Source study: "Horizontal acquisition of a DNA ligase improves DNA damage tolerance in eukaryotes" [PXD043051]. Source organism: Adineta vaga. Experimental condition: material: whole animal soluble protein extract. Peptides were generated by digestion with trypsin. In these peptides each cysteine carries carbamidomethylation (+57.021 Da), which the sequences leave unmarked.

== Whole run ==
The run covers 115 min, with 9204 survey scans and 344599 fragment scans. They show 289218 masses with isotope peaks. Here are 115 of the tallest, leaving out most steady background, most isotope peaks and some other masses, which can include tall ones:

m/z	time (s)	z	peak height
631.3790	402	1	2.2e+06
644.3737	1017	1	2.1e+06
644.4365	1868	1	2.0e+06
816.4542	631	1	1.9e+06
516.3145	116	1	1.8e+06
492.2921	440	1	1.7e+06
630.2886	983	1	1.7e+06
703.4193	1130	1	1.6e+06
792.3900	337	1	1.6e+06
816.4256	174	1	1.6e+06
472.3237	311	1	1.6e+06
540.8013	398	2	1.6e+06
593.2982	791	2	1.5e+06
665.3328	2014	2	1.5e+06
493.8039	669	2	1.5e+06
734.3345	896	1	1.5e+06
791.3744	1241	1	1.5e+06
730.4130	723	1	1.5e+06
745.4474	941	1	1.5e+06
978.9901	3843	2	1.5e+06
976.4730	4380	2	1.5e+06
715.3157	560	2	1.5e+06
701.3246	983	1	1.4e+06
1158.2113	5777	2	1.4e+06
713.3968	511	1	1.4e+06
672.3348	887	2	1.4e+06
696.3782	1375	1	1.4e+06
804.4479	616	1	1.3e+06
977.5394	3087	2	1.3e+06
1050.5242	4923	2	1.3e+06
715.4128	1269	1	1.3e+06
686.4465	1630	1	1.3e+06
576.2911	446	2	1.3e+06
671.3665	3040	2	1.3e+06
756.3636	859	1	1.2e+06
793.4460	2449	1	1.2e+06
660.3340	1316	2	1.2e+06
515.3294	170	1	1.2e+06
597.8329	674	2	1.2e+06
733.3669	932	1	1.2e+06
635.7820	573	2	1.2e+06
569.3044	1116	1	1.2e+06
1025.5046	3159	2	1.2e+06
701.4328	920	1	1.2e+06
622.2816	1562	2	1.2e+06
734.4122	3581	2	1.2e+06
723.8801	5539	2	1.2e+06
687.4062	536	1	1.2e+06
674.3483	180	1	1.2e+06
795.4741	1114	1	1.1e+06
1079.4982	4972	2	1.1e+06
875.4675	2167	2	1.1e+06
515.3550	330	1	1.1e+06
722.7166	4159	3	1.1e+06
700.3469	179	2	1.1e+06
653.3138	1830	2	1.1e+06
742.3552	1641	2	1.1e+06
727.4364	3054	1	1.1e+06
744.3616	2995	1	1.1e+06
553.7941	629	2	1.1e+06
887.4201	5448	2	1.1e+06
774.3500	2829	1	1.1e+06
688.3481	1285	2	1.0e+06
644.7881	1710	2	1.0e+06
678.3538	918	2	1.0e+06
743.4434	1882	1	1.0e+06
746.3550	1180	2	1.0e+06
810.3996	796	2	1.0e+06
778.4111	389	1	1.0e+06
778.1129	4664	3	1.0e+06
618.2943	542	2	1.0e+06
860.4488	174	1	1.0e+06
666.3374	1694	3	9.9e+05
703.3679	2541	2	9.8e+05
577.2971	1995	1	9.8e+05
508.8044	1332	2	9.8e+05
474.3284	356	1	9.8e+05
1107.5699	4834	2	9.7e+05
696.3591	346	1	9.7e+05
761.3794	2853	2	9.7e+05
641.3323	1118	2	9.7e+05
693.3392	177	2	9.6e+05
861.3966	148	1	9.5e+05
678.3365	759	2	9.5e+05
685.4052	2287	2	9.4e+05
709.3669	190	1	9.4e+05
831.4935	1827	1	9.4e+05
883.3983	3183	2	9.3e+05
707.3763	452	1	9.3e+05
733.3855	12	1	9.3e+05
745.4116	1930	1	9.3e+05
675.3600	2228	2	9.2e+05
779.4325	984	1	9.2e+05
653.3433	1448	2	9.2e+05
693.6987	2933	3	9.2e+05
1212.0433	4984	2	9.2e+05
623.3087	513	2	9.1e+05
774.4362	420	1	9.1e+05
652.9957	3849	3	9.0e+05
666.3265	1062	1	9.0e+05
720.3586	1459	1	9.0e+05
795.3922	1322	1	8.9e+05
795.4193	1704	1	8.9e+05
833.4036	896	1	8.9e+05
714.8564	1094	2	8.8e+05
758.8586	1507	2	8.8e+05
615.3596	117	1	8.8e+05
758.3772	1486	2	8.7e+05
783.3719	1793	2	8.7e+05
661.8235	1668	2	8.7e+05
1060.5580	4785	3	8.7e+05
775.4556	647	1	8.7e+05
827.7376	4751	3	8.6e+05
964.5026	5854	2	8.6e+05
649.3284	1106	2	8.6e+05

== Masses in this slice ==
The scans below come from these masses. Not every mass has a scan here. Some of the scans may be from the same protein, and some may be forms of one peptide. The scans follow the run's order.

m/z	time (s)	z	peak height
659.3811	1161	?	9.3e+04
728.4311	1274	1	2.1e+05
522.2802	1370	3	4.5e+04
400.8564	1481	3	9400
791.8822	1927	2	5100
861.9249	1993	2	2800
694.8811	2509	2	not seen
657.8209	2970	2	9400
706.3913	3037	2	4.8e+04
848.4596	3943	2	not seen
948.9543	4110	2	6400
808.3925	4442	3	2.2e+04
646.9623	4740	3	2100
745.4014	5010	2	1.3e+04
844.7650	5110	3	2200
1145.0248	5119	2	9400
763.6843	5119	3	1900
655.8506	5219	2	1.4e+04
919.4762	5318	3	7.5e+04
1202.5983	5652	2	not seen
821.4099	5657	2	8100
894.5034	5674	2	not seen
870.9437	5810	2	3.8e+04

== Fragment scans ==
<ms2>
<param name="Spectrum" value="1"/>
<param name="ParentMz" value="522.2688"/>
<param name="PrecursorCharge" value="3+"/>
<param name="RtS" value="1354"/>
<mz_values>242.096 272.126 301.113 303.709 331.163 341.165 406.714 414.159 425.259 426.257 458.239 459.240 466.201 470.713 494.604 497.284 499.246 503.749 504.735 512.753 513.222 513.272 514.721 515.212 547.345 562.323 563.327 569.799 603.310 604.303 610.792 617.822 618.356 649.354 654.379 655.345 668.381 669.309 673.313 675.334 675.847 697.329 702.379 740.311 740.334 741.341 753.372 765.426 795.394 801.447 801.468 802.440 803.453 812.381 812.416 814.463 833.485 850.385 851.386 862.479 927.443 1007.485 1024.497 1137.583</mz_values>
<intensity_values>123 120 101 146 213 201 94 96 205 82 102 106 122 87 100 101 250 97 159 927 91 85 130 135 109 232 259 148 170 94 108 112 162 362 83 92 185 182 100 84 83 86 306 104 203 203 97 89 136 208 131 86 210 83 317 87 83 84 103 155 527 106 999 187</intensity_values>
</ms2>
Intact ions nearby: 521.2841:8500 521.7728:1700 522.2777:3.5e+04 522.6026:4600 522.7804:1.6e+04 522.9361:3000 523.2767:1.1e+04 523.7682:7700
Assigned peaks: 406.714 [y(6)^2+] | 425.259 [y(3)] | 503.749 [y(8)-H2O^2+] | 512.753 [y(8)^2+] | 562.323 [y(4)] | 563.327 [y(4) isotope] | 617.822 [y(10)^2+] | 649.354 [y(5)] | 795.394 [y(6)-NH3] | 812.416 [y(6)] | 927.443 [y(7)] | 1024.497 [y(8)] | 1137.583 [y(9)]
Top candidate: SIEPLPDYSHIHR isolated at M+1
Reliability: 0.99
Source protein: Uncharacterized protein (EDS130_LOCUS10815, A0A814B027, Adineta ricciae)

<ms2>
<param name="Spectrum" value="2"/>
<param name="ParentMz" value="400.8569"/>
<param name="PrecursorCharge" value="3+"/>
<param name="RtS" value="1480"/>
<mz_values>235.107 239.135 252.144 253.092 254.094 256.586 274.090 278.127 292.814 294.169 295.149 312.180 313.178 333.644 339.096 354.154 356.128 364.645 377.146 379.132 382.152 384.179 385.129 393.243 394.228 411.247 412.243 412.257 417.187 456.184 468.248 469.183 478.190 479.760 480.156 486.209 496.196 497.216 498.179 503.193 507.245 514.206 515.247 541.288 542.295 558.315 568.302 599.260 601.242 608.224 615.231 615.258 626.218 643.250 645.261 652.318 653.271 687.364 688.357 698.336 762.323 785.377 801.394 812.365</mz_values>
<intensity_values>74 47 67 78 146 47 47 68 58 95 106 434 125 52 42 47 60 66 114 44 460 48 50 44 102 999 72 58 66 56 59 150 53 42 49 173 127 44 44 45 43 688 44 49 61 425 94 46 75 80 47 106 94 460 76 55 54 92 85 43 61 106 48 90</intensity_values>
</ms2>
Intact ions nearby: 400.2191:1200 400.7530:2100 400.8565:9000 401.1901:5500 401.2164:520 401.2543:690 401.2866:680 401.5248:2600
Assigned peaks: 253.092 [b(2)] | 294.169 [y(2)-H2O] | 295.149 [y(2)-NH3] | 312.180 [y(2)] | 377.146 [int(DFN)] | 382.152 [b(3)-H2O] | 411.247 [y(3)] | 486.209 [a(4)] | 496.196 [b(4)-H2O] | 514.206 [b(4)] | 541.288 [y(4)-NH3] | 558.315 [y(4)] | 615.258 [a(5)] | 626.218 [b(5)-NH3] | 643.250 [b(5)] | 687.364 [y(5)] | 801.394 [y(6)]
Top candidate: HDFNEFVHR
Reliability: 0.99
Source protein: Uncharacterized protein (VCS650_LOCUS3506, A0A813S2J4, Adineta steineri)

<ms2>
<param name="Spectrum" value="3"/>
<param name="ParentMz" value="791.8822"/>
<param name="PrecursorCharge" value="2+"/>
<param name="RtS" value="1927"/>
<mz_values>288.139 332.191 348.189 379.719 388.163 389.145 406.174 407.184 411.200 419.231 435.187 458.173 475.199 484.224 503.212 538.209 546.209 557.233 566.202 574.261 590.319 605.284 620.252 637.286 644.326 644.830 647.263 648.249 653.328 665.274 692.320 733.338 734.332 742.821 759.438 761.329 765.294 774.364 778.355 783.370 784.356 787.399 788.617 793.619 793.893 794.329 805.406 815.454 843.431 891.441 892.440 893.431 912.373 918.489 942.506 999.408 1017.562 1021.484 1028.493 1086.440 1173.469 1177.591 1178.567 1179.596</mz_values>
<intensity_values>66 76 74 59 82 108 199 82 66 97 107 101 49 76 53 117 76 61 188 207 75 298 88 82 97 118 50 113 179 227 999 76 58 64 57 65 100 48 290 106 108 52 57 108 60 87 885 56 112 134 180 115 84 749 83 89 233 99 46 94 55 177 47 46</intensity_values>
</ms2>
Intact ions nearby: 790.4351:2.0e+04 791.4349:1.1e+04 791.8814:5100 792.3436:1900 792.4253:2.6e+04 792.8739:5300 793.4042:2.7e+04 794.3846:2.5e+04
Assigned peaks: 332.191 [y(4)] | 388.163 [b(3)-H2O] | 389.145 [b(3)-NH3] | 406.174 [b(3)] | 419.231 [y(5)] | 538.209 [a(4)] | 566.202 [b(4)] | 605.284 [y(7)] | 644.326 [y(13)-H2O^2+] | 644.830 [y(13)-H2O^2+ isotope] | 647.263 [b(5)-H2O] | 648.249 [b(5)-NH3] | 653.328 [y(13)^2+] | 665.274 [b(5)] | 692.320 [y(8)] | 761.329 [b(6)-NH3] | 778.355 [b(6)] | 783.370 [precursor-NH3^2+] | 787.399 [y(9)-H2O] | 805.406 [y(9)] | 891.441 [b(7)] | 918.489 [y(10)] | 1017.562 [y(11)] | 1177.591 [y(12)]
Top candidate: YNQCVIISGESGAGK
Reliability: 0.99
Source protein: Uncharacterized protein (VCS650_LOCUS3506, A0A813S2J4, Adineta steineri)

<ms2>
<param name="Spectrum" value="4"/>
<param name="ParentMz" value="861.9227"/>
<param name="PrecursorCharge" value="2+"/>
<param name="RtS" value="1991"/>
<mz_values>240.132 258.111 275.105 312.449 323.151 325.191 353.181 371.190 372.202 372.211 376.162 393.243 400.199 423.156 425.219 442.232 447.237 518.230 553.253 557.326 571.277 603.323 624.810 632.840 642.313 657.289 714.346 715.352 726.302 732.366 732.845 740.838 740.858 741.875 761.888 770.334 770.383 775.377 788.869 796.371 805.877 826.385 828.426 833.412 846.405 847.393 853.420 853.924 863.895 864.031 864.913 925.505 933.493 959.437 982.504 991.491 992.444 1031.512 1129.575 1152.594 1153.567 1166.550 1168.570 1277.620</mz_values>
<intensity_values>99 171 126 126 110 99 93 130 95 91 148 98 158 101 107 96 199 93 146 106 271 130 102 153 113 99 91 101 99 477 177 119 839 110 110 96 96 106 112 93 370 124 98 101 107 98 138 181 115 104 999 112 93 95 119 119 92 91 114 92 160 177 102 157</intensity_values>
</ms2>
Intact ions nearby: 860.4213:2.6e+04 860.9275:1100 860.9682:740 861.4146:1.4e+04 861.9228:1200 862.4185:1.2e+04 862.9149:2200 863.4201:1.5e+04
Assigned peaks: 353.181 [b(3)-H2O] | 371.190 [b(3)] | 400.199 [int(VNW)] | 442.232 [b(4)] | 447.237 [y(3)] | 553.253 [b(5)-H2O] | 571.277 [b(5)] | 603.323 [y(5)] | 714.346 [y(6)-H2O] | 715.352 [y(6)-NH3] | 732.366 [y(6)] | 740.858 [y(12)^2+] | 788.869 [b(13)^2+] | 796.371 [y(13)-H2O^2+] | 853.420 [precursor-NH3^2+] | 853.924 [precursor-NH3^2+ isotope] | 991.491 [b(8)]
Top candidate: LEQAEYEKEGVNWK
Reliability: 0.90
Source protein: Uncharacterized protein (VCS650_LOCUS3506, A0A813S2J4, Adineta steineri)

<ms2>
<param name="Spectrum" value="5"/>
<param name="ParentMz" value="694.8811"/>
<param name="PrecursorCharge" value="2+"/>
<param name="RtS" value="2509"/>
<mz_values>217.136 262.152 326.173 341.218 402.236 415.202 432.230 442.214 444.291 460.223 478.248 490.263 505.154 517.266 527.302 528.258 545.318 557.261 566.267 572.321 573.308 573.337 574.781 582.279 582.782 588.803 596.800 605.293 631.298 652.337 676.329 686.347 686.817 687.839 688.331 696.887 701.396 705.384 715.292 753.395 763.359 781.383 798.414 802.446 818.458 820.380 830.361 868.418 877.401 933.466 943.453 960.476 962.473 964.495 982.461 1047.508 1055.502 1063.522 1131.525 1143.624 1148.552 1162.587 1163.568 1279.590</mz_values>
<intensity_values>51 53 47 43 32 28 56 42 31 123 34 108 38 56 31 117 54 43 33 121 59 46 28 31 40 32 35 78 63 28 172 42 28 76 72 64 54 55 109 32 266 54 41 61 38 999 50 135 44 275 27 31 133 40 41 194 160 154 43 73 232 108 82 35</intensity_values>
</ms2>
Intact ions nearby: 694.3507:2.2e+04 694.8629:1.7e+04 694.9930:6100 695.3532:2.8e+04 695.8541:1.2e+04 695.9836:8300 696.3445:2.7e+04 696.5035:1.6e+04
Assigned peaks: 444.291 [y(4)] | 573.337 [y(5)] | 701.396 [y(6)] | 798.414 [b(7)-H2O] | 802.446 [y(7)] | 962.473 [y(8)] | 1063.522 [y(9)] | 1162.587 [y(10)]
Top candidate: LIVTCTQEGVIR
Reliability: 0.90
Source protein: Uncharacterized protein (EDS130_LOCUS10815, A0A814B027, Adineta ricciae)

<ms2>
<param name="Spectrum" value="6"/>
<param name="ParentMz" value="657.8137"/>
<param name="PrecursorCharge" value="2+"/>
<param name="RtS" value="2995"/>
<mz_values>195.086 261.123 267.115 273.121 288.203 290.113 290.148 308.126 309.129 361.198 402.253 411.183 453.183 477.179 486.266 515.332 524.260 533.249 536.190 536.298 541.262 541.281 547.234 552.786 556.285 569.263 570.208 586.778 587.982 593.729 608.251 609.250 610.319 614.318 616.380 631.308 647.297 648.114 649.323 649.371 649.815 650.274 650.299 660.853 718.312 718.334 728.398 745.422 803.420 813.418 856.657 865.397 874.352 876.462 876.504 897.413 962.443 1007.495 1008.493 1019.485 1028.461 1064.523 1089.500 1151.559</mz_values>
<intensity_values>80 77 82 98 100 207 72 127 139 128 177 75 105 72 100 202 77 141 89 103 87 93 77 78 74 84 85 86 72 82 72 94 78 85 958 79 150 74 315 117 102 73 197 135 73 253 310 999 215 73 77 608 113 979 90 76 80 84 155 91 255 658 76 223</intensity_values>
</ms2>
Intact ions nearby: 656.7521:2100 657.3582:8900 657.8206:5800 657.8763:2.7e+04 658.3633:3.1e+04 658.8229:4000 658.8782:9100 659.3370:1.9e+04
Assigned peaks: 288.203 [y(2)] | 290.113 [b(3)-H2O] | 308.126 [b(3)] | 402.253 [y(3)] | 515.332 [y(4)] | 524.260 [y(9)-NH3^2+] | 570.208 [b(5)] | 616.380 [y(5)] | 728.398 [y(6)-NH3] | 745.422 [y(6)] | 876.462 [y(7)] | 1007.495 [y(8)] | 1064.523 [y(9)] | 1151.559 [y(10)]
Top candidate: YSGMMETINIR
Reliability: 0.99
Source protein: Uncharacterized protein (VCS650_LOCUS3506, A0A813S2J4, Adineta steineri)

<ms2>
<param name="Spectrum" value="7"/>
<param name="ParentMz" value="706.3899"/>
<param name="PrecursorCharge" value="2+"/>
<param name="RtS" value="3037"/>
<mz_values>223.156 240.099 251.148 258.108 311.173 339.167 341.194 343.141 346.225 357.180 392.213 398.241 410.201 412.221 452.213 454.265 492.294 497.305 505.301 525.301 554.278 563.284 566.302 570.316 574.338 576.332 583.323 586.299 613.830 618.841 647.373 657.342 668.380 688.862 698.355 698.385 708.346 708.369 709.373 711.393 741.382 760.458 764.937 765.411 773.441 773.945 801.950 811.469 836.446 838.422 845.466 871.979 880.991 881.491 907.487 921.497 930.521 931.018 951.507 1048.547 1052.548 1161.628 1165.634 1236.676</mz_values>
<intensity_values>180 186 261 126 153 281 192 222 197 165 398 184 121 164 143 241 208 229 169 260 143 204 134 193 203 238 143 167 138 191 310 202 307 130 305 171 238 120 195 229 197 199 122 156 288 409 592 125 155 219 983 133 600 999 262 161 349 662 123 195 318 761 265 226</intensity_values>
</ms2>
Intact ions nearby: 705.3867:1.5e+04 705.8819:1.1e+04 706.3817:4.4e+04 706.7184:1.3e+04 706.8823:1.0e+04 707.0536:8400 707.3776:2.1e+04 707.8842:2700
Assigned peaks: 223.156 [a(2)] | 251.148 [b(2)] | 346.225 [b(3)-H2O] | 392.213 [y(4)] | 492.294 [b(4)] | 505.301 [y(5)] | 576.332 [y(6)] | 647.373 [y(7)] | 760.458 [y(8)] | 765.411 [b(6)] | 836.446 [b(7)] | 907.487 [b(8)] | 1048.547 [y(10)] | 1161.628 [y(11)]
Top candidate: HILQCLAAISGTK
Reliability: 0.99
Source protein: Uncharacterized protein (VCS650_LOCUS3506, A0A813S2J4, Adineta steineri)

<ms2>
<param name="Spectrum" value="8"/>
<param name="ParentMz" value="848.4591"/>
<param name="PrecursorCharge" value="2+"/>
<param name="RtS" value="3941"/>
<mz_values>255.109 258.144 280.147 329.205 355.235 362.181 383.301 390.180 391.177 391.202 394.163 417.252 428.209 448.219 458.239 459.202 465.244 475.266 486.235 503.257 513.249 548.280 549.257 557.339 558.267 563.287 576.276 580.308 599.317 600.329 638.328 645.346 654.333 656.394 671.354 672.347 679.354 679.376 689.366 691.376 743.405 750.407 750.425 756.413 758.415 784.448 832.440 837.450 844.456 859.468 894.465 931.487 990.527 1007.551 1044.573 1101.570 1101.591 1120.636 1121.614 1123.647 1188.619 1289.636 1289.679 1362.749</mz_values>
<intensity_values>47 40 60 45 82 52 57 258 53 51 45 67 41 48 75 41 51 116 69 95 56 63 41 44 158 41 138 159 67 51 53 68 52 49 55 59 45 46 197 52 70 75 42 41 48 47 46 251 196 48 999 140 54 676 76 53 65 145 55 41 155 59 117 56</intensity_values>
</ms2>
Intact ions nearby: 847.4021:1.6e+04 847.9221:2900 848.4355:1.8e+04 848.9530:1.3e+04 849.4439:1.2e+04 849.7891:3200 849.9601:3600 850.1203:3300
Assigned peaks: 258.144 [y(2)-NH3] | 355.235 [int(QII)] | 390.180 [int(FGGQ)] | 391.202 [b(4)] | 417.252 [y(4)] | 448.219 [b(5)] | 548.280 [a(6)] | 558.267 [b(6)-H2O] | 563.287 [y(5)-NH3] | 576.276 [b(6)] | 580.308 [y(5)] | 671.354 [b(7)-H2O] | 672.347 [b(7)-NH3] | 679.376 [y(6)] | 689.366 [b(7)] | 750.407 [y(7)] | 784.448 [b(8)-H2O] | 837.450 [y(8)] | 859.468 [b(9)] | 894.465 [y(9)] | 990.527 [y(10)-NH3] | 1007.551 [y(10)] | 1120.636 [y(11)] | 1362.749 [y(14)]
Top candidate: SVFGGQIIGSAVYAAQK
Reliability: 0.99
Source protein: Uncharacterized protein (EDS130_LOCUS10815, A0A814B027, Adineta ricciae)

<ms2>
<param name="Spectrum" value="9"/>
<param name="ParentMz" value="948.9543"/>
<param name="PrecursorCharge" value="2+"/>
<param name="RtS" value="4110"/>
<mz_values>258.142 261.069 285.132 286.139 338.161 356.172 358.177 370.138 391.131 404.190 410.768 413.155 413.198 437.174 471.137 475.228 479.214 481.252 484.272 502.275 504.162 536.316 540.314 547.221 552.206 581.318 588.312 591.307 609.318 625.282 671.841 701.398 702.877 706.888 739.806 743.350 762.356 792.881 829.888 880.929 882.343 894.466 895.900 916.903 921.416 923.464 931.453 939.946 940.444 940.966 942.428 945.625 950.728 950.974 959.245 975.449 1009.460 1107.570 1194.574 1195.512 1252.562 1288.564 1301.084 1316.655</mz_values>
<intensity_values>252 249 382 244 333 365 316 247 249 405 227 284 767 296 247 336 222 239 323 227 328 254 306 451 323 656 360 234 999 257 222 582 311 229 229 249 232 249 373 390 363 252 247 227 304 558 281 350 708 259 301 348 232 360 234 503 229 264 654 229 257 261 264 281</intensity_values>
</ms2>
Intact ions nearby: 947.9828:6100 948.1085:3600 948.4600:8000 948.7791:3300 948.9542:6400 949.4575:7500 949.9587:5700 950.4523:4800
Assigned peaks: 258.142 [y(2)-H2O] | 285.132 [b(2)] | 338.161 [b(3)-H2O] | 356.172 [b(3)] | 413.198 [b(4)] | 536.316 [y(4)] | 581.318 [a(6)] | 591.307 [b(6)-H2O] | 609.318 [b(6)] | 762.356 [y(13)-H2O^2+] | 923.464 [y(7)] | 939.946 [precursor-H2O^2+] | 940.444 [precursor-NH3^2+] | 1288.564 [y(10)]
Top candidate: HFAGPVSYDCLNFLEK
Reliability: 0.90
Source protein: a variant or close relative of Uncharacterized protein (VCS650_LOCUS3506, A0A813S2J4, Adineta steineri)

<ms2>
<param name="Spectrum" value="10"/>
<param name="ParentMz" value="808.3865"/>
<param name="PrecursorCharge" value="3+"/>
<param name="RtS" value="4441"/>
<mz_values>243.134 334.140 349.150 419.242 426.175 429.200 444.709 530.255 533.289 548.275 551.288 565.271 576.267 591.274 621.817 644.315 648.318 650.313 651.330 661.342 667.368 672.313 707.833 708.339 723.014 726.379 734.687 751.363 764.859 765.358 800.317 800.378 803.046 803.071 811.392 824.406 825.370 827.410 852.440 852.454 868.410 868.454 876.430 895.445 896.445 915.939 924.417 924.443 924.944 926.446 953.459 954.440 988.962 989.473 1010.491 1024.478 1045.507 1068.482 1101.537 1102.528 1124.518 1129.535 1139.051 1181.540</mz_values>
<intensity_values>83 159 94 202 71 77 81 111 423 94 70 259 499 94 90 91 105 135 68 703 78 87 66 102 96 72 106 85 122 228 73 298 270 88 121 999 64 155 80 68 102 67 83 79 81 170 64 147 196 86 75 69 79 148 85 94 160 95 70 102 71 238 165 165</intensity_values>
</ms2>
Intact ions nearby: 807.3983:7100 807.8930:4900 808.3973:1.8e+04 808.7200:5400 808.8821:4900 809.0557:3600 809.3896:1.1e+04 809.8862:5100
Assigned peaks: 243.134 [int(EL)] | 334.140 [b(3)] | 349.150 [int(NAY)] | 419.242 [y(3)] | 429.200 [int(GELE)] | 533.289 [y(4)] | 548.275 [a(5)] | 565.271 [b(10)^2+] | 576.267 [b(5)] | 591.274 [y(10)^2+] | 621.817 [b(11)^2+] | 644.315 [y(5)-NH3] | 650.313 [b(12)^2+] | 661.342 [y(5)] | 707.833 [b(13)^2+] | 708.339 [b(13)^2+ isotope] | 764.859 [b(14)^2+] | 800.378 [b(15)^2+] | 824.406 [y(6)] | 895.445 [y(7)] | 896.445 [y(7) isotope] | 915.939 [y(16)-NH3^2+] | 924.443 [y(16)^2+] | 924.944 [y(16)^2+ isotope] | 988.962 [y(17)^2+] | 1045.507 [y(18)^2+] | 1068.482 [b(19)^2+] | 1101.537 [y(19)-NH3^2+] | 1124.518 [y(9)] | 1129.535 [b(10)] | 1181.540 [y(10)]
Top candidate: FGELEPHTFAIGDNAYQNMLR
Reliability: 0.99
Source protein: a variant or close relative of Uncharacterized protein (VCS650_LOCUS3506, A0A813S2J4, Adineta steineri)

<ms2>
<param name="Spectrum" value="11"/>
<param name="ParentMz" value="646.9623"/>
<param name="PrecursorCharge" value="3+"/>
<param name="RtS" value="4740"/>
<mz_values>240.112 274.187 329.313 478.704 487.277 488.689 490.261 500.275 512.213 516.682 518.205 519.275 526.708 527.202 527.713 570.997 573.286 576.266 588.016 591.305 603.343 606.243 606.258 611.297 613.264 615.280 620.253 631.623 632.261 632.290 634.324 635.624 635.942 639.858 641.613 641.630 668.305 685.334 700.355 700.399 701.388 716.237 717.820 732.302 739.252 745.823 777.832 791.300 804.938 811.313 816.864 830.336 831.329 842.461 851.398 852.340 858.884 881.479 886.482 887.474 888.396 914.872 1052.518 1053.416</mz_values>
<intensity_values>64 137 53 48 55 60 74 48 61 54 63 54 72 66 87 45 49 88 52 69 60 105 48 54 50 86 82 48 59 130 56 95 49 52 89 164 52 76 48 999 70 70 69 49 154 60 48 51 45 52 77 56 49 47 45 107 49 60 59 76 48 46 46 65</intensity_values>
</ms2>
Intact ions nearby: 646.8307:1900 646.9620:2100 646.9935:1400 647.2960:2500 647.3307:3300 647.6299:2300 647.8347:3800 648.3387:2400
Assigned peaks: none
Top candidate: none found

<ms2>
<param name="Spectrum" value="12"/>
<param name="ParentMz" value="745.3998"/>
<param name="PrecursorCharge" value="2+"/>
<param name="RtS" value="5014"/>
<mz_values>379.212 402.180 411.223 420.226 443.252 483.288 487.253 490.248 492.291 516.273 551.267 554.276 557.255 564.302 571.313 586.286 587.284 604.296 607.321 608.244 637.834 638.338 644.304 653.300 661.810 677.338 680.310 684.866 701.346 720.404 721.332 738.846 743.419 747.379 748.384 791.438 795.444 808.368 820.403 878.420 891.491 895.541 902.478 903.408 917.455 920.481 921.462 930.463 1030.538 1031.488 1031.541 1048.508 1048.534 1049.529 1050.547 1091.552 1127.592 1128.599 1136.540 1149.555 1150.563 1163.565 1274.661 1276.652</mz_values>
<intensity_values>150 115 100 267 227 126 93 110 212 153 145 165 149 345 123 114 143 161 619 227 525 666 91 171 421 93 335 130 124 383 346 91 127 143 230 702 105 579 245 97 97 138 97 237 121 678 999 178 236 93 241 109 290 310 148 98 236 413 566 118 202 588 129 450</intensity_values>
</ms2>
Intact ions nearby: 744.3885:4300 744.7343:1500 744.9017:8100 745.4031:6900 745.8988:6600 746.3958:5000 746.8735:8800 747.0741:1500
Assigned peaks: 490.248 [y(4)] | 564.302 [y(10)^2+] | 586.286 [y(5)-H2O] | 604.296 [y(5)] | 637.834 [y(11)^2+] | 638.338 [y(11)^2+ isotope] | 917.455 [y(8)] | 1030.538 [y(9)] | 1031.541 [y(9) isotope] | 1127.592 [y(10)] | 1128.599 [y(10) isotope] | 1274.661 [y(11)]
Top candidate: TIFPLEALNLDDK isolated at M+1
Reliability: 0.85
Source protein: Uncharacterized protein (VCS650_LOCUS3506, A0A813S2J4, Adineta steineri)

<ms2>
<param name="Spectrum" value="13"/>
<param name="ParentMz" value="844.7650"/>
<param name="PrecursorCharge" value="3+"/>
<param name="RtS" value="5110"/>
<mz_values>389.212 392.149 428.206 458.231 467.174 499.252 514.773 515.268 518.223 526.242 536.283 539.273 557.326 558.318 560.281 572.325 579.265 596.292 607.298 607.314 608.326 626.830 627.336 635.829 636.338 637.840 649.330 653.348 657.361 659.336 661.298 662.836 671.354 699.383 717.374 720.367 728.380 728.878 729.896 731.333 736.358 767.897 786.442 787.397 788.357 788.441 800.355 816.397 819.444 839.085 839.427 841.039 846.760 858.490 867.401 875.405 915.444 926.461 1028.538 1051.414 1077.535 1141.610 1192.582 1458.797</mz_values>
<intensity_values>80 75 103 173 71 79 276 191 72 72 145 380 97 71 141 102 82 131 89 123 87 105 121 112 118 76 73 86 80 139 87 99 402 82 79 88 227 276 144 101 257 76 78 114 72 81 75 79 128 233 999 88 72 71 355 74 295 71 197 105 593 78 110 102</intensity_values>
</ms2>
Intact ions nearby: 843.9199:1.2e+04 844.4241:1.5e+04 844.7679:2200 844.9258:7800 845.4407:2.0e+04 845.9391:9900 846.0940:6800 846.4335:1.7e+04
Assigned peaks: 389.212 [y(4)] | 458.231 [b(8)^2+] | 499.252 [int(IEQQ)] | 514.773 [b(9)^2+] | 536.283 [y(5)] | 539.273 [y(10)^2+] | 596.292 [y(11)^2+] | 607.314 [y(6)] | 626.830 [b(11)-H2O^2+] | 627.336 [b(11)-H2O^2+ isotope] | 635.829 [b(11)^2+] | 659.336 [b(6)] | 662.836 [b(12)-NH3^2+] | 671.354 [b(12)^2+] | 728.380 [b(13)^2+] | 728.878 [b(13)^2+ isotope] | 736.358 [y(7)] | 767.897 [b(14)-H2O^2+] | 787.397 [b(7)] | 839.085 [precursor-NH3^3+] | 867.401 [y(8)] | 915.444 [b(8)] | 1028.538 [b(9)] | 1077.535 [y(10)] | 1141.610 [b(10)]
Top candidate: KNSSIEQQILEANPIMEAFGNAK
Reliability: 0.99
Source protein: Uncharacterized protein (VCS650_LOCUS3506, A0A813S2J4, Adineta steineri)

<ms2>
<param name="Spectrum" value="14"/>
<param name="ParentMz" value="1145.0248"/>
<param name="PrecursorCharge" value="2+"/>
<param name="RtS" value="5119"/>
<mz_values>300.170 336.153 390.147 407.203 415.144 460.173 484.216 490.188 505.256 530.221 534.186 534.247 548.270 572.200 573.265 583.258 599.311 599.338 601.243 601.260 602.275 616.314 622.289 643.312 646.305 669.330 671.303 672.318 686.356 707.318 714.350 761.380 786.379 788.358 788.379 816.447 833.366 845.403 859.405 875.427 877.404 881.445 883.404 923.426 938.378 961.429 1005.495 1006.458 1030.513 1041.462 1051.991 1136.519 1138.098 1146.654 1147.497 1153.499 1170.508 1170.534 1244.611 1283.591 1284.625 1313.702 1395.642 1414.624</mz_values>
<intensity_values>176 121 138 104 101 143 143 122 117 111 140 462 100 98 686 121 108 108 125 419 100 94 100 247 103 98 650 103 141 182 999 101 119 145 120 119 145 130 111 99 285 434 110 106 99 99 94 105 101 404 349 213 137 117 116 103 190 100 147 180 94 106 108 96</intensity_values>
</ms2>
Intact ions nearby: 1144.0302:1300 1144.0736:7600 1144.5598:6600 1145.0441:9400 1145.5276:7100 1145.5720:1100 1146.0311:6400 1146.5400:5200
Assigned peaks: 300.170 [int(WL)] | 530.221 [int(DDWL)] | 534.247 [y(4)] | 573.265 [a(5)] | 583.258 [b(5)-H2O] | 601.260 [b(5)] | 671.303 [y(5)] | 714.350 [b(6)] | 788.358 [y(12)^2+] | 859.405 [b(7)-H2O] | 877.404 [b(7)] | 881.445 [y(7)] | 1006.458 [b(8)] | 1041.462 [y(8)] | 1051.991 [y(16)^2+] | 1136.519 [precursor-NH3^2+] | 1153.499 [y(9)-NH3] | 1170.508 [y(9)] | 1283.591 [y(10)] | 1395.642 [y(11)-NH3]
Top candidate: ADDWLLYELECPLHMNNR
Reliability: 0.90
Alternatives: ADDWLLYEIECPIHMNNR - 0.10
Source protein: Uncharacterized protein (EDS130_LOCUS10815, A0A814B027, Adineta ricciae)

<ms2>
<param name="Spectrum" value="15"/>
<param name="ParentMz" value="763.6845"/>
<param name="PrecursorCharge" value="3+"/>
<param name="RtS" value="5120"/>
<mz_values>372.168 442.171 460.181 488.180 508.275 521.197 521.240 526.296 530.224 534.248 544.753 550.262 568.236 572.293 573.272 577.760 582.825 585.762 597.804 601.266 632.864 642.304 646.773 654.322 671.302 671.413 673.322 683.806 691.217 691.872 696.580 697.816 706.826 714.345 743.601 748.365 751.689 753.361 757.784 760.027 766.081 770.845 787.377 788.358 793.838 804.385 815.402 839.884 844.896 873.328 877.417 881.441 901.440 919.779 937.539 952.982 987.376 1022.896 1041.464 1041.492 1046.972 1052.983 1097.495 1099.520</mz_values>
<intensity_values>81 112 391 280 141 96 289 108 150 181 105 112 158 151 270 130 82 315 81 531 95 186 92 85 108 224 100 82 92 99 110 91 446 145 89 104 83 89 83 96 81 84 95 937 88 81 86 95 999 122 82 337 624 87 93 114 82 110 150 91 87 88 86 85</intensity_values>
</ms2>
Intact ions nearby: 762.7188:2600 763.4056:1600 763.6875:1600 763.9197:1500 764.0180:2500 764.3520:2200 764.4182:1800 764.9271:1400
Same neutral mass as scan 14, in a different charge state and at about the same time. Recurring here: that scan's b(5), b(6), b(7), y(4), y(5), y(7), y(8) and y(12)^2+.
Assigned peaks: 460.181 [a(4)] | 488.180 [b(4)] | 521.240 [y(8)^2+] | 530.224 [int(DDWL)] | 534.248 [y(4)] | 573.272 [a(5)] | 585.762 [y(9)^2+] | 601.266 [b(5)] | 642.304 [y(10)^2+] | 671.302 [y(5)] | 697.816 [y(11)-H2O^2+] | 706.826 [y(11)^2+] | 714.345 [b(6)] | 788.358 [y(12)^2+] | 844.896 [y(13)^2+] | 877.417 [b(7)] | 881.441 [y(7)] | 901.440 [y(14)^2+] | 1041.464 [y(8)]
Top candidate: ADDWLLYELECPLHMNNR
Reliability: 0.90
Alternatives: ADDWLLYEIECPIHMNNR - 0.10
Source protein: Uncharacterized protein (EDS130_LOCUS10815, A0A814B027, Adineta ricciae)

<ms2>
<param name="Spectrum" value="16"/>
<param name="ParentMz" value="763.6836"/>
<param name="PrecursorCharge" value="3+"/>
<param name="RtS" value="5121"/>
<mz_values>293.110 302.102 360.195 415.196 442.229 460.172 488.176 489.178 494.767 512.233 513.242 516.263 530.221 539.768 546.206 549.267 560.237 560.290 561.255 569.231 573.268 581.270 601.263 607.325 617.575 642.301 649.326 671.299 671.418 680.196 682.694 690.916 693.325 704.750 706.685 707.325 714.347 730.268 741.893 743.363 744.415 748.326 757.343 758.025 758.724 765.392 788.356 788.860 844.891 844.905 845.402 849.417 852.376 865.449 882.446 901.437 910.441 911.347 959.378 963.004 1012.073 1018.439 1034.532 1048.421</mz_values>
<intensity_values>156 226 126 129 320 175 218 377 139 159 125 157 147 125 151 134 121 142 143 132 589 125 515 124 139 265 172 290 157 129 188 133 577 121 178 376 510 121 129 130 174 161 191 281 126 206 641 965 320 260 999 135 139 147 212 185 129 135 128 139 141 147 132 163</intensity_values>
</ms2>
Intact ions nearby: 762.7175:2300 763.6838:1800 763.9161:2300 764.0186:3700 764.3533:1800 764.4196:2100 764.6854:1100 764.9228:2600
The same precursor as scan 15 and at about the same time. The peaks in common include that scan's b(4), b(5), b(6), y(5), y(10)^2+, y(12)^2+, y(13)^2+ and y(14)^2+.
Assigned peaks: 302.102 [b(3)] | 415.196 [int(DWL)] | 488.176 [b(4)] | 530.221 [int(DDWL)] | 573.268 [a(5)] | 601.263 [b(5)] | 642.301 [y(10)^2+] | 671.299 [y(5)] | 707.325 [int(PLHMNN)] | 714.347 [b(6)] | 758.025 [precursor-NH3^3+] | 788.356 [y(12)^2+] | 788.860 [y(12)^2+ isotope] | 844.905 [y(13)^2+] | 901.437 [y(14)^2+]
Top candidate: ADDWLLYELECPLHMNNR
Reliability: 0.80
Alternatives: ADDWLLYEIECPIHMNNR - 0.10
Source protein: Uncharacterized protein (EDS130_LOCUS10815, A0A814B027, Adineta ricciae)

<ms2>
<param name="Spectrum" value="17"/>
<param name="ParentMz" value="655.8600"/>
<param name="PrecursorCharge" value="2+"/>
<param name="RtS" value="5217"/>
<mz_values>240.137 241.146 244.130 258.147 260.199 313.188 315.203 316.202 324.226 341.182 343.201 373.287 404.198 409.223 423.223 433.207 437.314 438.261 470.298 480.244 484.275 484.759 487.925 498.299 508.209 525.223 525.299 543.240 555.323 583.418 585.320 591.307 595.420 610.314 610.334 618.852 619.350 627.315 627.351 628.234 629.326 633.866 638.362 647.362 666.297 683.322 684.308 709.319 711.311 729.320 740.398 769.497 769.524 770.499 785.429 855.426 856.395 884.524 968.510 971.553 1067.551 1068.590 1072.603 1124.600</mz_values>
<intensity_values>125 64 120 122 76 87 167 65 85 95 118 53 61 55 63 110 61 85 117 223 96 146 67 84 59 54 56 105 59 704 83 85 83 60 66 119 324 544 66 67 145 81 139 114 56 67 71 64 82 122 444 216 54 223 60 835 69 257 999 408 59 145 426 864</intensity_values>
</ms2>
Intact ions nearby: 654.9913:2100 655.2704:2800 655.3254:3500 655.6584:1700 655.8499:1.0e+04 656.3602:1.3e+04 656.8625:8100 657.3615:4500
Assigned peaks: 244.130 [b(3)] | 258.147 [y(2)-H2O] | 315.203 [a(4)] | 343.201 [b(4)] | 423.223 [y(3)] | 433.207 [int(DIFG)] | 480.244 [y(4)] | 484.759 [y(8)^2+] | 627.315 [y(5)] | 740.398 [y(6)] | 855.426 [y(7)] | 968.510 [y(8)] | 1124.600 [y(10)]
Top candidate: SVGVLDIFGFEK
Reliability: 0.90
Source protein: Uncharacterized protein (VCS650_LOCUS3506, A0A813S2J4, Adineta steineri)

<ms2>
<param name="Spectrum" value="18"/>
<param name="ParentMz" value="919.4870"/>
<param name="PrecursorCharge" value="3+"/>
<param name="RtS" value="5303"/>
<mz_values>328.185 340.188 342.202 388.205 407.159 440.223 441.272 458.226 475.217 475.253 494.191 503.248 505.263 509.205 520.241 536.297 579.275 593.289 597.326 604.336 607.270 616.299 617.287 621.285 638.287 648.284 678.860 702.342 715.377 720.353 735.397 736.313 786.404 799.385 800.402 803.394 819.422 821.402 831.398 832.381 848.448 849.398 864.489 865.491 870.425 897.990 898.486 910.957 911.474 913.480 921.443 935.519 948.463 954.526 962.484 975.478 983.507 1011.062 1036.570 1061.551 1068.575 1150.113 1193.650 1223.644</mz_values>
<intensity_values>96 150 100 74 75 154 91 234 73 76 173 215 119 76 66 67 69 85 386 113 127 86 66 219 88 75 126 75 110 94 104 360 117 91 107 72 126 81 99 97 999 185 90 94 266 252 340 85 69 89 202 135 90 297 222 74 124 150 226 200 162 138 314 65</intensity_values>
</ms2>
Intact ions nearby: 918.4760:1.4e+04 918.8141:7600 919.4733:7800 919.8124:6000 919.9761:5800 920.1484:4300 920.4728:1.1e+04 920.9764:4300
Assigned peaks: 340.188 [int(PEL)] | 342.202 [int(DIL)] | 407.159 [int(QYD)] | 441.272 [int(DILV)] | 458.226 [b(4)] | 494.191 [int(SQYD)] | 503.248 [int(PELY)] | 505.263 [int(YDIL)] | 520.241 [int(QYDI)] | 593.289 [a(5)] | 597.326 [y(10)^2+] | 621.285 [b(5)] | 678.860 [y(11)^2+] | 735.397 [y(12)^2+] | 736.313 [b(6)] | 799.385 [y(6)] | 821.402 [a(7)] | 831.398 [b(7)-H2O] | 832.381 [b(7)-NH3] | 848.448 [y(14)^2+] | 849.398 [b(7)] | 870.425 [y(7)] | 897.990 [y(15)^2+] | 898.486 [y(15)^2+ isotope] | 913.480 [precursor-H2O^3+] | 954.526 [y(16)^2+] | 962.484 [b(8)] | 983.507 [y(8)] | 1011.062 [y(17)^2+] | 1061.551 [b(9)] | 1068.575 [y(18)^2+] | 1150.113 [y(19)^2+] | 1193.650 [y(10)]
Top candidate: LESQYDILVPELYPLIAQQHQMK
Reliability: 0.99
Source protein: a variant or close relative of Uncharacterized protein (VCS650_LOCUS3506, A0A813S2J4, Adineta steineri)

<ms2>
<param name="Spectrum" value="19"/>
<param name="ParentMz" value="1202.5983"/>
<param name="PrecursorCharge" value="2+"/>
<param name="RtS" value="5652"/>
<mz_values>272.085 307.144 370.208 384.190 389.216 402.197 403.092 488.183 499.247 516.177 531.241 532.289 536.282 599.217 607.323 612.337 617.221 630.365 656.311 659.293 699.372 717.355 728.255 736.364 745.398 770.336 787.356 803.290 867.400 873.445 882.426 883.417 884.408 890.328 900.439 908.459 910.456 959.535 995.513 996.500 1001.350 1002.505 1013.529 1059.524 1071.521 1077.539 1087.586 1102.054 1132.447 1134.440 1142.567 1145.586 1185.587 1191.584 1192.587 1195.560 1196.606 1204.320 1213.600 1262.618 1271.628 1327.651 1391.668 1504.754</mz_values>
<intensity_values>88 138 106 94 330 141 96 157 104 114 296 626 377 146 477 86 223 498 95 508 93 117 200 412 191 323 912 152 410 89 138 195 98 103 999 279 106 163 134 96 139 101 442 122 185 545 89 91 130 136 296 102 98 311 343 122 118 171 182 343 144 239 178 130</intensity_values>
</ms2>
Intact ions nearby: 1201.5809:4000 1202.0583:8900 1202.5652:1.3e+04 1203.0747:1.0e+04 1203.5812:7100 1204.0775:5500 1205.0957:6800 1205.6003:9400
Compared with scan 13, this peptide measures about 128.09 Da lighter. The peaks in common include scan 13's y(4), y(5), y(6), y(7), y(8) and y(10). Shifted by that mass: that scan's b(6) to 531.241 (b(5) here), b(7) to 659.293 (b(6) here), b(8) to 787.356 (b(7) here), b(9) to 900.439 (b(8) here), b(10) to 1013.529 (b(9) here).
Assigned peaks: 272.085 [b(3)-NH3] | 370.208 [int(QQI)] | 384.190 [b(4)-H2O] | 389.216 [y(4)] | 402.197 [b(4)] | 531.241 [b(5)] | 536.282 [y(5)] | 607.323 [y(6)] | 659.293 [b(6)] | 736.364 [y(7)] | 770.336 [b(7)-NH3] | 787.356 [b(7)] | 867.400 [y(8)] | 873.445 [y(16)^2+] | 882.426 [b(8)-H2O] | 883.417 [b(8)-NH3] | 900.439 [b(8)] | 995.513 [b(9)-H2O] | 996.500 [b(9)-NH3] | 1013.529 [b(9)] | 1059.524 [y(10)-H2O] | 1077.539 [y(10)] | 1102.054 [y(20)^2+] | 1142.567 [b(10)] | 1145.586 [y(21)^2+] | 1191.584 [y(11)] | 1192.587 [y(11) isotope] | 1213.600 [b(11)] | 1262.618 [y(12)] | 1327.651 [b(12)] | 1391.668 [y(13)] | 1504.754 [y(14)]
Top candidate: NSSIEQQILEANPIMEAFGNAK
Reliability: 0.99
Source protein: Uncharacterized protein (VCS650_LOCUS3506, A0A813S2J4, Adineta steineri)

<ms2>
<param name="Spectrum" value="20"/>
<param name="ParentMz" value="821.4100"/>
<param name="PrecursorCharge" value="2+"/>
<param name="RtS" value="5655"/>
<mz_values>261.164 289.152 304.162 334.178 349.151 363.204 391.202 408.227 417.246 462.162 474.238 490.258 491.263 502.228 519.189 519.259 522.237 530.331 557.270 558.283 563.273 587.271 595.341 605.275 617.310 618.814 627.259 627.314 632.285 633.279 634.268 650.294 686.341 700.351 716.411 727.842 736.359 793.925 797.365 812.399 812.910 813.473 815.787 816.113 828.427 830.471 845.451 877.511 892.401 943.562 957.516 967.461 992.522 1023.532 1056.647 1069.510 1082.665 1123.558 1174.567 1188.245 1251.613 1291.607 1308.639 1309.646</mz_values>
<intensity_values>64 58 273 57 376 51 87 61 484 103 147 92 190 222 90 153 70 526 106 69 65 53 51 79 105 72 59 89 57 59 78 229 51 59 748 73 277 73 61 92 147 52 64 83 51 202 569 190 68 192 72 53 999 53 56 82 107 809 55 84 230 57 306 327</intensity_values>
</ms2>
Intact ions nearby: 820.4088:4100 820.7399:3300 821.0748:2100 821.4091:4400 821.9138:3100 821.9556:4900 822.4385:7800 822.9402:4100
Assigned peaks: 304.162 [y(2)] | 334.178 [b(3)] | 349.151 [int(YGQ)] | 363.204 [a(4)] | 391.202 [b(4)] | 417.246 [y(3)] | 491.263 [a(5)] | 502.228 [b(5)-NH3] | 519.259 [b(5)] | 530.331 [y(4)] | 617.310 [y(9)-H2O^2+] | 632.285 [b(6)-H2O] | 633.279 [b(6)-NH3] | 650.294 [b(6)] | 716.411 [y(5)] | 727.842 [y(11)-NH3^2+] | 736.359 [y(11)^2+] | 797.365 [b(7)] | 812.399 [precursor-H2O^2+] | 812.910 [precursor-NH3^2+] | 828.427 [y(6)-NH3] | 845.451 [y(6)] | 992.522 [y(7)] | 1123.558 [y(8)] | 1251.613 [y(9)] | 1291.607 [y(10)-NH3] | 1308.639 [y(10)] | 1309.646 [y(10) isotope]
Top candidate: GLYGQMFEWLIER
Reliability: 0.99
Source protein: a variant or close relative of Uncharacterized protein (VCS650_LOCUS3506, A0A813S2J4, Adineta steineri)

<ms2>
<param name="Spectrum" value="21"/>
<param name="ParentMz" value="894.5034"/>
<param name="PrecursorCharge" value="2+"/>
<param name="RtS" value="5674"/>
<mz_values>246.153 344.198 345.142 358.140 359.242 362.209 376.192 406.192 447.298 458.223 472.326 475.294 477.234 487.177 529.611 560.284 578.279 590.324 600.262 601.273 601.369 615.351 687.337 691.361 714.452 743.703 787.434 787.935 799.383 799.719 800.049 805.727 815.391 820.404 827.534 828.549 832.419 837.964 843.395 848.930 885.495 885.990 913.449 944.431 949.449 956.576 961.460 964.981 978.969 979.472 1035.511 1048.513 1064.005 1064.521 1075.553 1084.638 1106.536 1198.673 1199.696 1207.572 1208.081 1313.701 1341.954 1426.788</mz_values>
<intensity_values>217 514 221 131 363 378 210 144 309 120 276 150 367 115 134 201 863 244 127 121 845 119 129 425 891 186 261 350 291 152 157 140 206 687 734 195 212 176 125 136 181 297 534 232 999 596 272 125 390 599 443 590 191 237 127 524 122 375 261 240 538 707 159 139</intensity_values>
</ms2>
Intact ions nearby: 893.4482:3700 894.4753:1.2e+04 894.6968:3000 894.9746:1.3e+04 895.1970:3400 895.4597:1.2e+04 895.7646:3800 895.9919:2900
Assigned peaks: none
Top candidate: unassigned

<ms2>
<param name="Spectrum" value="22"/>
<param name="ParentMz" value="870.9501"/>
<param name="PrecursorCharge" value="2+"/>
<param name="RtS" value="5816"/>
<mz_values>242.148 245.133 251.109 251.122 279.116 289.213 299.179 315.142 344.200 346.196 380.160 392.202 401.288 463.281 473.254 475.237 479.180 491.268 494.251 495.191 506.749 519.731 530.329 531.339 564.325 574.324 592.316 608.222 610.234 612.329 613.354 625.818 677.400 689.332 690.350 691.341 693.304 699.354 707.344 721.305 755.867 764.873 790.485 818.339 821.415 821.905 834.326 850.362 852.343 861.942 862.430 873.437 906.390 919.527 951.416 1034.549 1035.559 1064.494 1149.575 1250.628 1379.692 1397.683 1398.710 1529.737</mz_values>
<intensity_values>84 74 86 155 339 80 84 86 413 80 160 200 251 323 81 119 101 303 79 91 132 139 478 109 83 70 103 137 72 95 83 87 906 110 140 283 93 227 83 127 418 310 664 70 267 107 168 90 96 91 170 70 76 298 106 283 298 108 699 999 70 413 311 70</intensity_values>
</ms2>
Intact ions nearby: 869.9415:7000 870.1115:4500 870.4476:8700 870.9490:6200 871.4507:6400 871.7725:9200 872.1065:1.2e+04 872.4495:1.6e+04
Assigned peaks: 245.133 [int(LM)] | 251.122 [int(MF-CO)] | 279.116 [int(MF)] | 344.200 [b(3)] | 392.202 [int(LMF)] | 401.288 [y(3)] | 473.254 [b(4)-H2O] | 479.180 [int(FTDD)] | 491.268 [b(4)] | 495.191 [int(MFTD)] | 530.329 [y(4)] | 564.325 [a(5)] | 592.316 [b(5)] | 625.818 [y(10)^2+] | 677.400 [y(5)] | 689.332 [b(6)-H2O] | 690.350 [y(11)-H2O^2+] | 699.354 [y(11)^2+] | 707.344 [b(6)] | 755.867 [y(12)-H2O^2+] | 764.873 [y(12)^2+] | 790.485 [y(6)] | 821.415 [y(13)^2+] | 861.942 [precursor-H2O^2+] | 862.430 [precursor-NH3^2+] | 919.527 [y(7)] | 951.416 [b(8)] | 1034.549 [y(8)] | 1035.559 [y(8) isotope] | 1064.494 [b(9)] | 1149.575 [y(9)] | 1250.628 [y(10)] | 1379.692 [y(11)-H2O] | 1397.683 [y(11)]
Top candidate: VLMFTDDELFEILR
Reliability: 0.99
Source protein: Uncharacterized protein (VCS650_LOCUS3506, A0A813S2J4, Adineta steineri)

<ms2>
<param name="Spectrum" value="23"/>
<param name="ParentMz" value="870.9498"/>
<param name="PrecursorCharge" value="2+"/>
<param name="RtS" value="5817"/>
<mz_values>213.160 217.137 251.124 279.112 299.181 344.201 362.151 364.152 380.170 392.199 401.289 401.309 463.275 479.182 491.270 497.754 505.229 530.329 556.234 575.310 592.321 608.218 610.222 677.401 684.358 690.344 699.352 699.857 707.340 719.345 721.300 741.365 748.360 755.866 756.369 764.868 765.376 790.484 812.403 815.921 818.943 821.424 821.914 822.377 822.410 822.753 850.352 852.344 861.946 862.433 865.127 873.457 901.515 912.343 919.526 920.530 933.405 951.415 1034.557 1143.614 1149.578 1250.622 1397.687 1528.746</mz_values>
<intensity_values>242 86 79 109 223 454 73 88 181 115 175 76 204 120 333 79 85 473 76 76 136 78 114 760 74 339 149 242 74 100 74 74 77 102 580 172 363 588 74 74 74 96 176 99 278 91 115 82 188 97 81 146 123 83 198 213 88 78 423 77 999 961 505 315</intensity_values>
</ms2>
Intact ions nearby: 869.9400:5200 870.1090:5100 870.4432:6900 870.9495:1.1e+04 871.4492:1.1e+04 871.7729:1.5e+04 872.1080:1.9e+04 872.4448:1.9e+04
Same precursor as scan 22 and at about the same time. Shared peaks include scan 22's y(7), y(8), y(9), y(10), y(11), y(11)^2+, y(12)^2+ and y(13)^2+.
Assigned peaks: 213.160 [b(2)] | 344.201 [b(3)] | 364.152 [int(FTD)] | 392.199 [int(LMF)] | 401.289 [y(3)] | 463.275 [a(4)] | 479.182 [int(FTDD)] | 491.270 [b(4)] | 505.229 [int(DELF)] | 530.329 [y(4)] | 592.321 [b(5)] | 677.401 [y(5)] | 690.344 [y(11)-H2O^2+] | 699.352 [y(11)^2+] | 699.857 [y(11)^2+ isotope] | 707.340 [b(6)] | 755.866 [y(12)-H2O^2+] | 756.369 [y(12)-NH3^2+] | 764.868 [y(12)^2+] | 790.484 [y(6)] | 812.403 [y(13)-H2O^2+] | 821.424 [y(13)^2+] | 822.377 [b(7)] | 861.946 [precursor-H2O^2+] | 862.433 [precursor-NH3^2+] | 901.515 [y(7)-H2O] | 919.526 [y(7)] | 920.530 [y(7) isotope] | 933.405 [b(8)-H2O] | 951.415 [b(8)] | 1034.557 [y(8)] | 1149.578 [y(9)] | 1250.622 [y(10)] | 1397.687 [y(11)] | 1528.746 [y(12)]
Top candidate: VLMFTDDELFEILR
Reliability: 0.99
Source protein: Uncharacterized protein (VCS650_LOCUS3506, A0A813S2J4, Adineta steineri)

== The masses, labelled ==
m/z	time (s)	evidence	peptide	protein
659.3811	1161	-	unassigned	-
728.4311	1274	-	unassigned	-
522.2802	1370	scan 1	SIEPLPDYSHIHR isolated at M+1	Uncharacterized protein (A0A814B027)
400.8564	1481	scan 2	HDFNEFVHR	Uncharacterized protein (A0A813S2J4)
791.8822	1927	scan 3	YNQCVIISGESGAGK	Uncharacterized protein (A0A813S2J4)
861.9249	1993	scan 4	LEQAEYEKEGVNWK	Uncharacterized protein (A0A813S2J4)
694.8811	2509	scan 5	LIVTCTQEGVIR	Uncharacterized protein (A0A814B027)
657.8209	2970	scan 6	YSGMMETINIR	Uncharacterized protein (A0A813S2J4)
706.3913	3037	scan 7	HILQCLAAISGTK	Uncharacterized protein (A0A813S2J4)
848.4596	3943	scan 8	SVFGGQIIGSAVYAAQK	Uncharacterized protein (A0A814B027)
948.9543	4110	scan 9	HFAGPVSYDCLNFLEK	a variant or close relative of Uncharacterized protein (A0A813S2J4)
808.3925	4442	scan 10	FGELEPHTFAIGDNAYQNMLR	a variant or close relative of Uncharacterized protein (A0A813S2J4)
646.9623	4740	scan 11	unassigned	-
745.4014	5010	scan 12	TIFPLEALNLDDK isolated at M+1	Uncharacterized protein (A0A813S2J4)
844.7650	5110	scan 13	KNSSIEQQILEANPIMEAFGNAK	Uncharacterized protein (A0A813S2J4)
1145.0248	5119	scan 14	ADDWLLYELECPLHMNNR	Uncharacterized protein (A0A814B027)
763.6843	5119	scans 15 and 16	ADDWLLYELECPLHMNNR	Uncharacterized protein (A0A814B027)
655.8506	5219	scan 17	SVGVLDIFGFEK	Uncharacterized protein (A0A813S2J4)
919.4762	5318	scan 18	LESQYDILVPELYPLIAQQHQMK	a variant or close relative of Uncharacterized protein (A0A813S2J4)
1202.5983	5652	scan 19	NSSIEQQILEANPIMEAFGNAK	Uncharacterized protein (A0A813S2J4)
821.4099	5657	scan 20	GLYGQMFEWLIER	a variant or close relative of Uncharacterized protein (A0A813S2J4)
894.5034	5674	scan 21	unassigned	-
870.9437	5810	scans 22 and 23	VLMFTDDELFEILR	Uncharacterized protein (A0A813S2J4)

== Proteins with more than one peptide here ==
- Scans 1, 5, 8, 14, 15 and 16: 4 peptides of Uncharacterized protein (EDS130_LOCUS10815, A0A814B027, Adineta ricciae). These scans cover residues 61-77, 222-234, 315-332 and 346-357 of its 359 residues.
- Scans 2, 3, 4, 6, 7, 9, 10, 12, 13, 17, 18, 19, 20, 22 and 23: 14 peptides of Uncharacterized protein (VCS650_LOCUS3506, A0A813S2J4, Adineta steineri) or of its close relatives.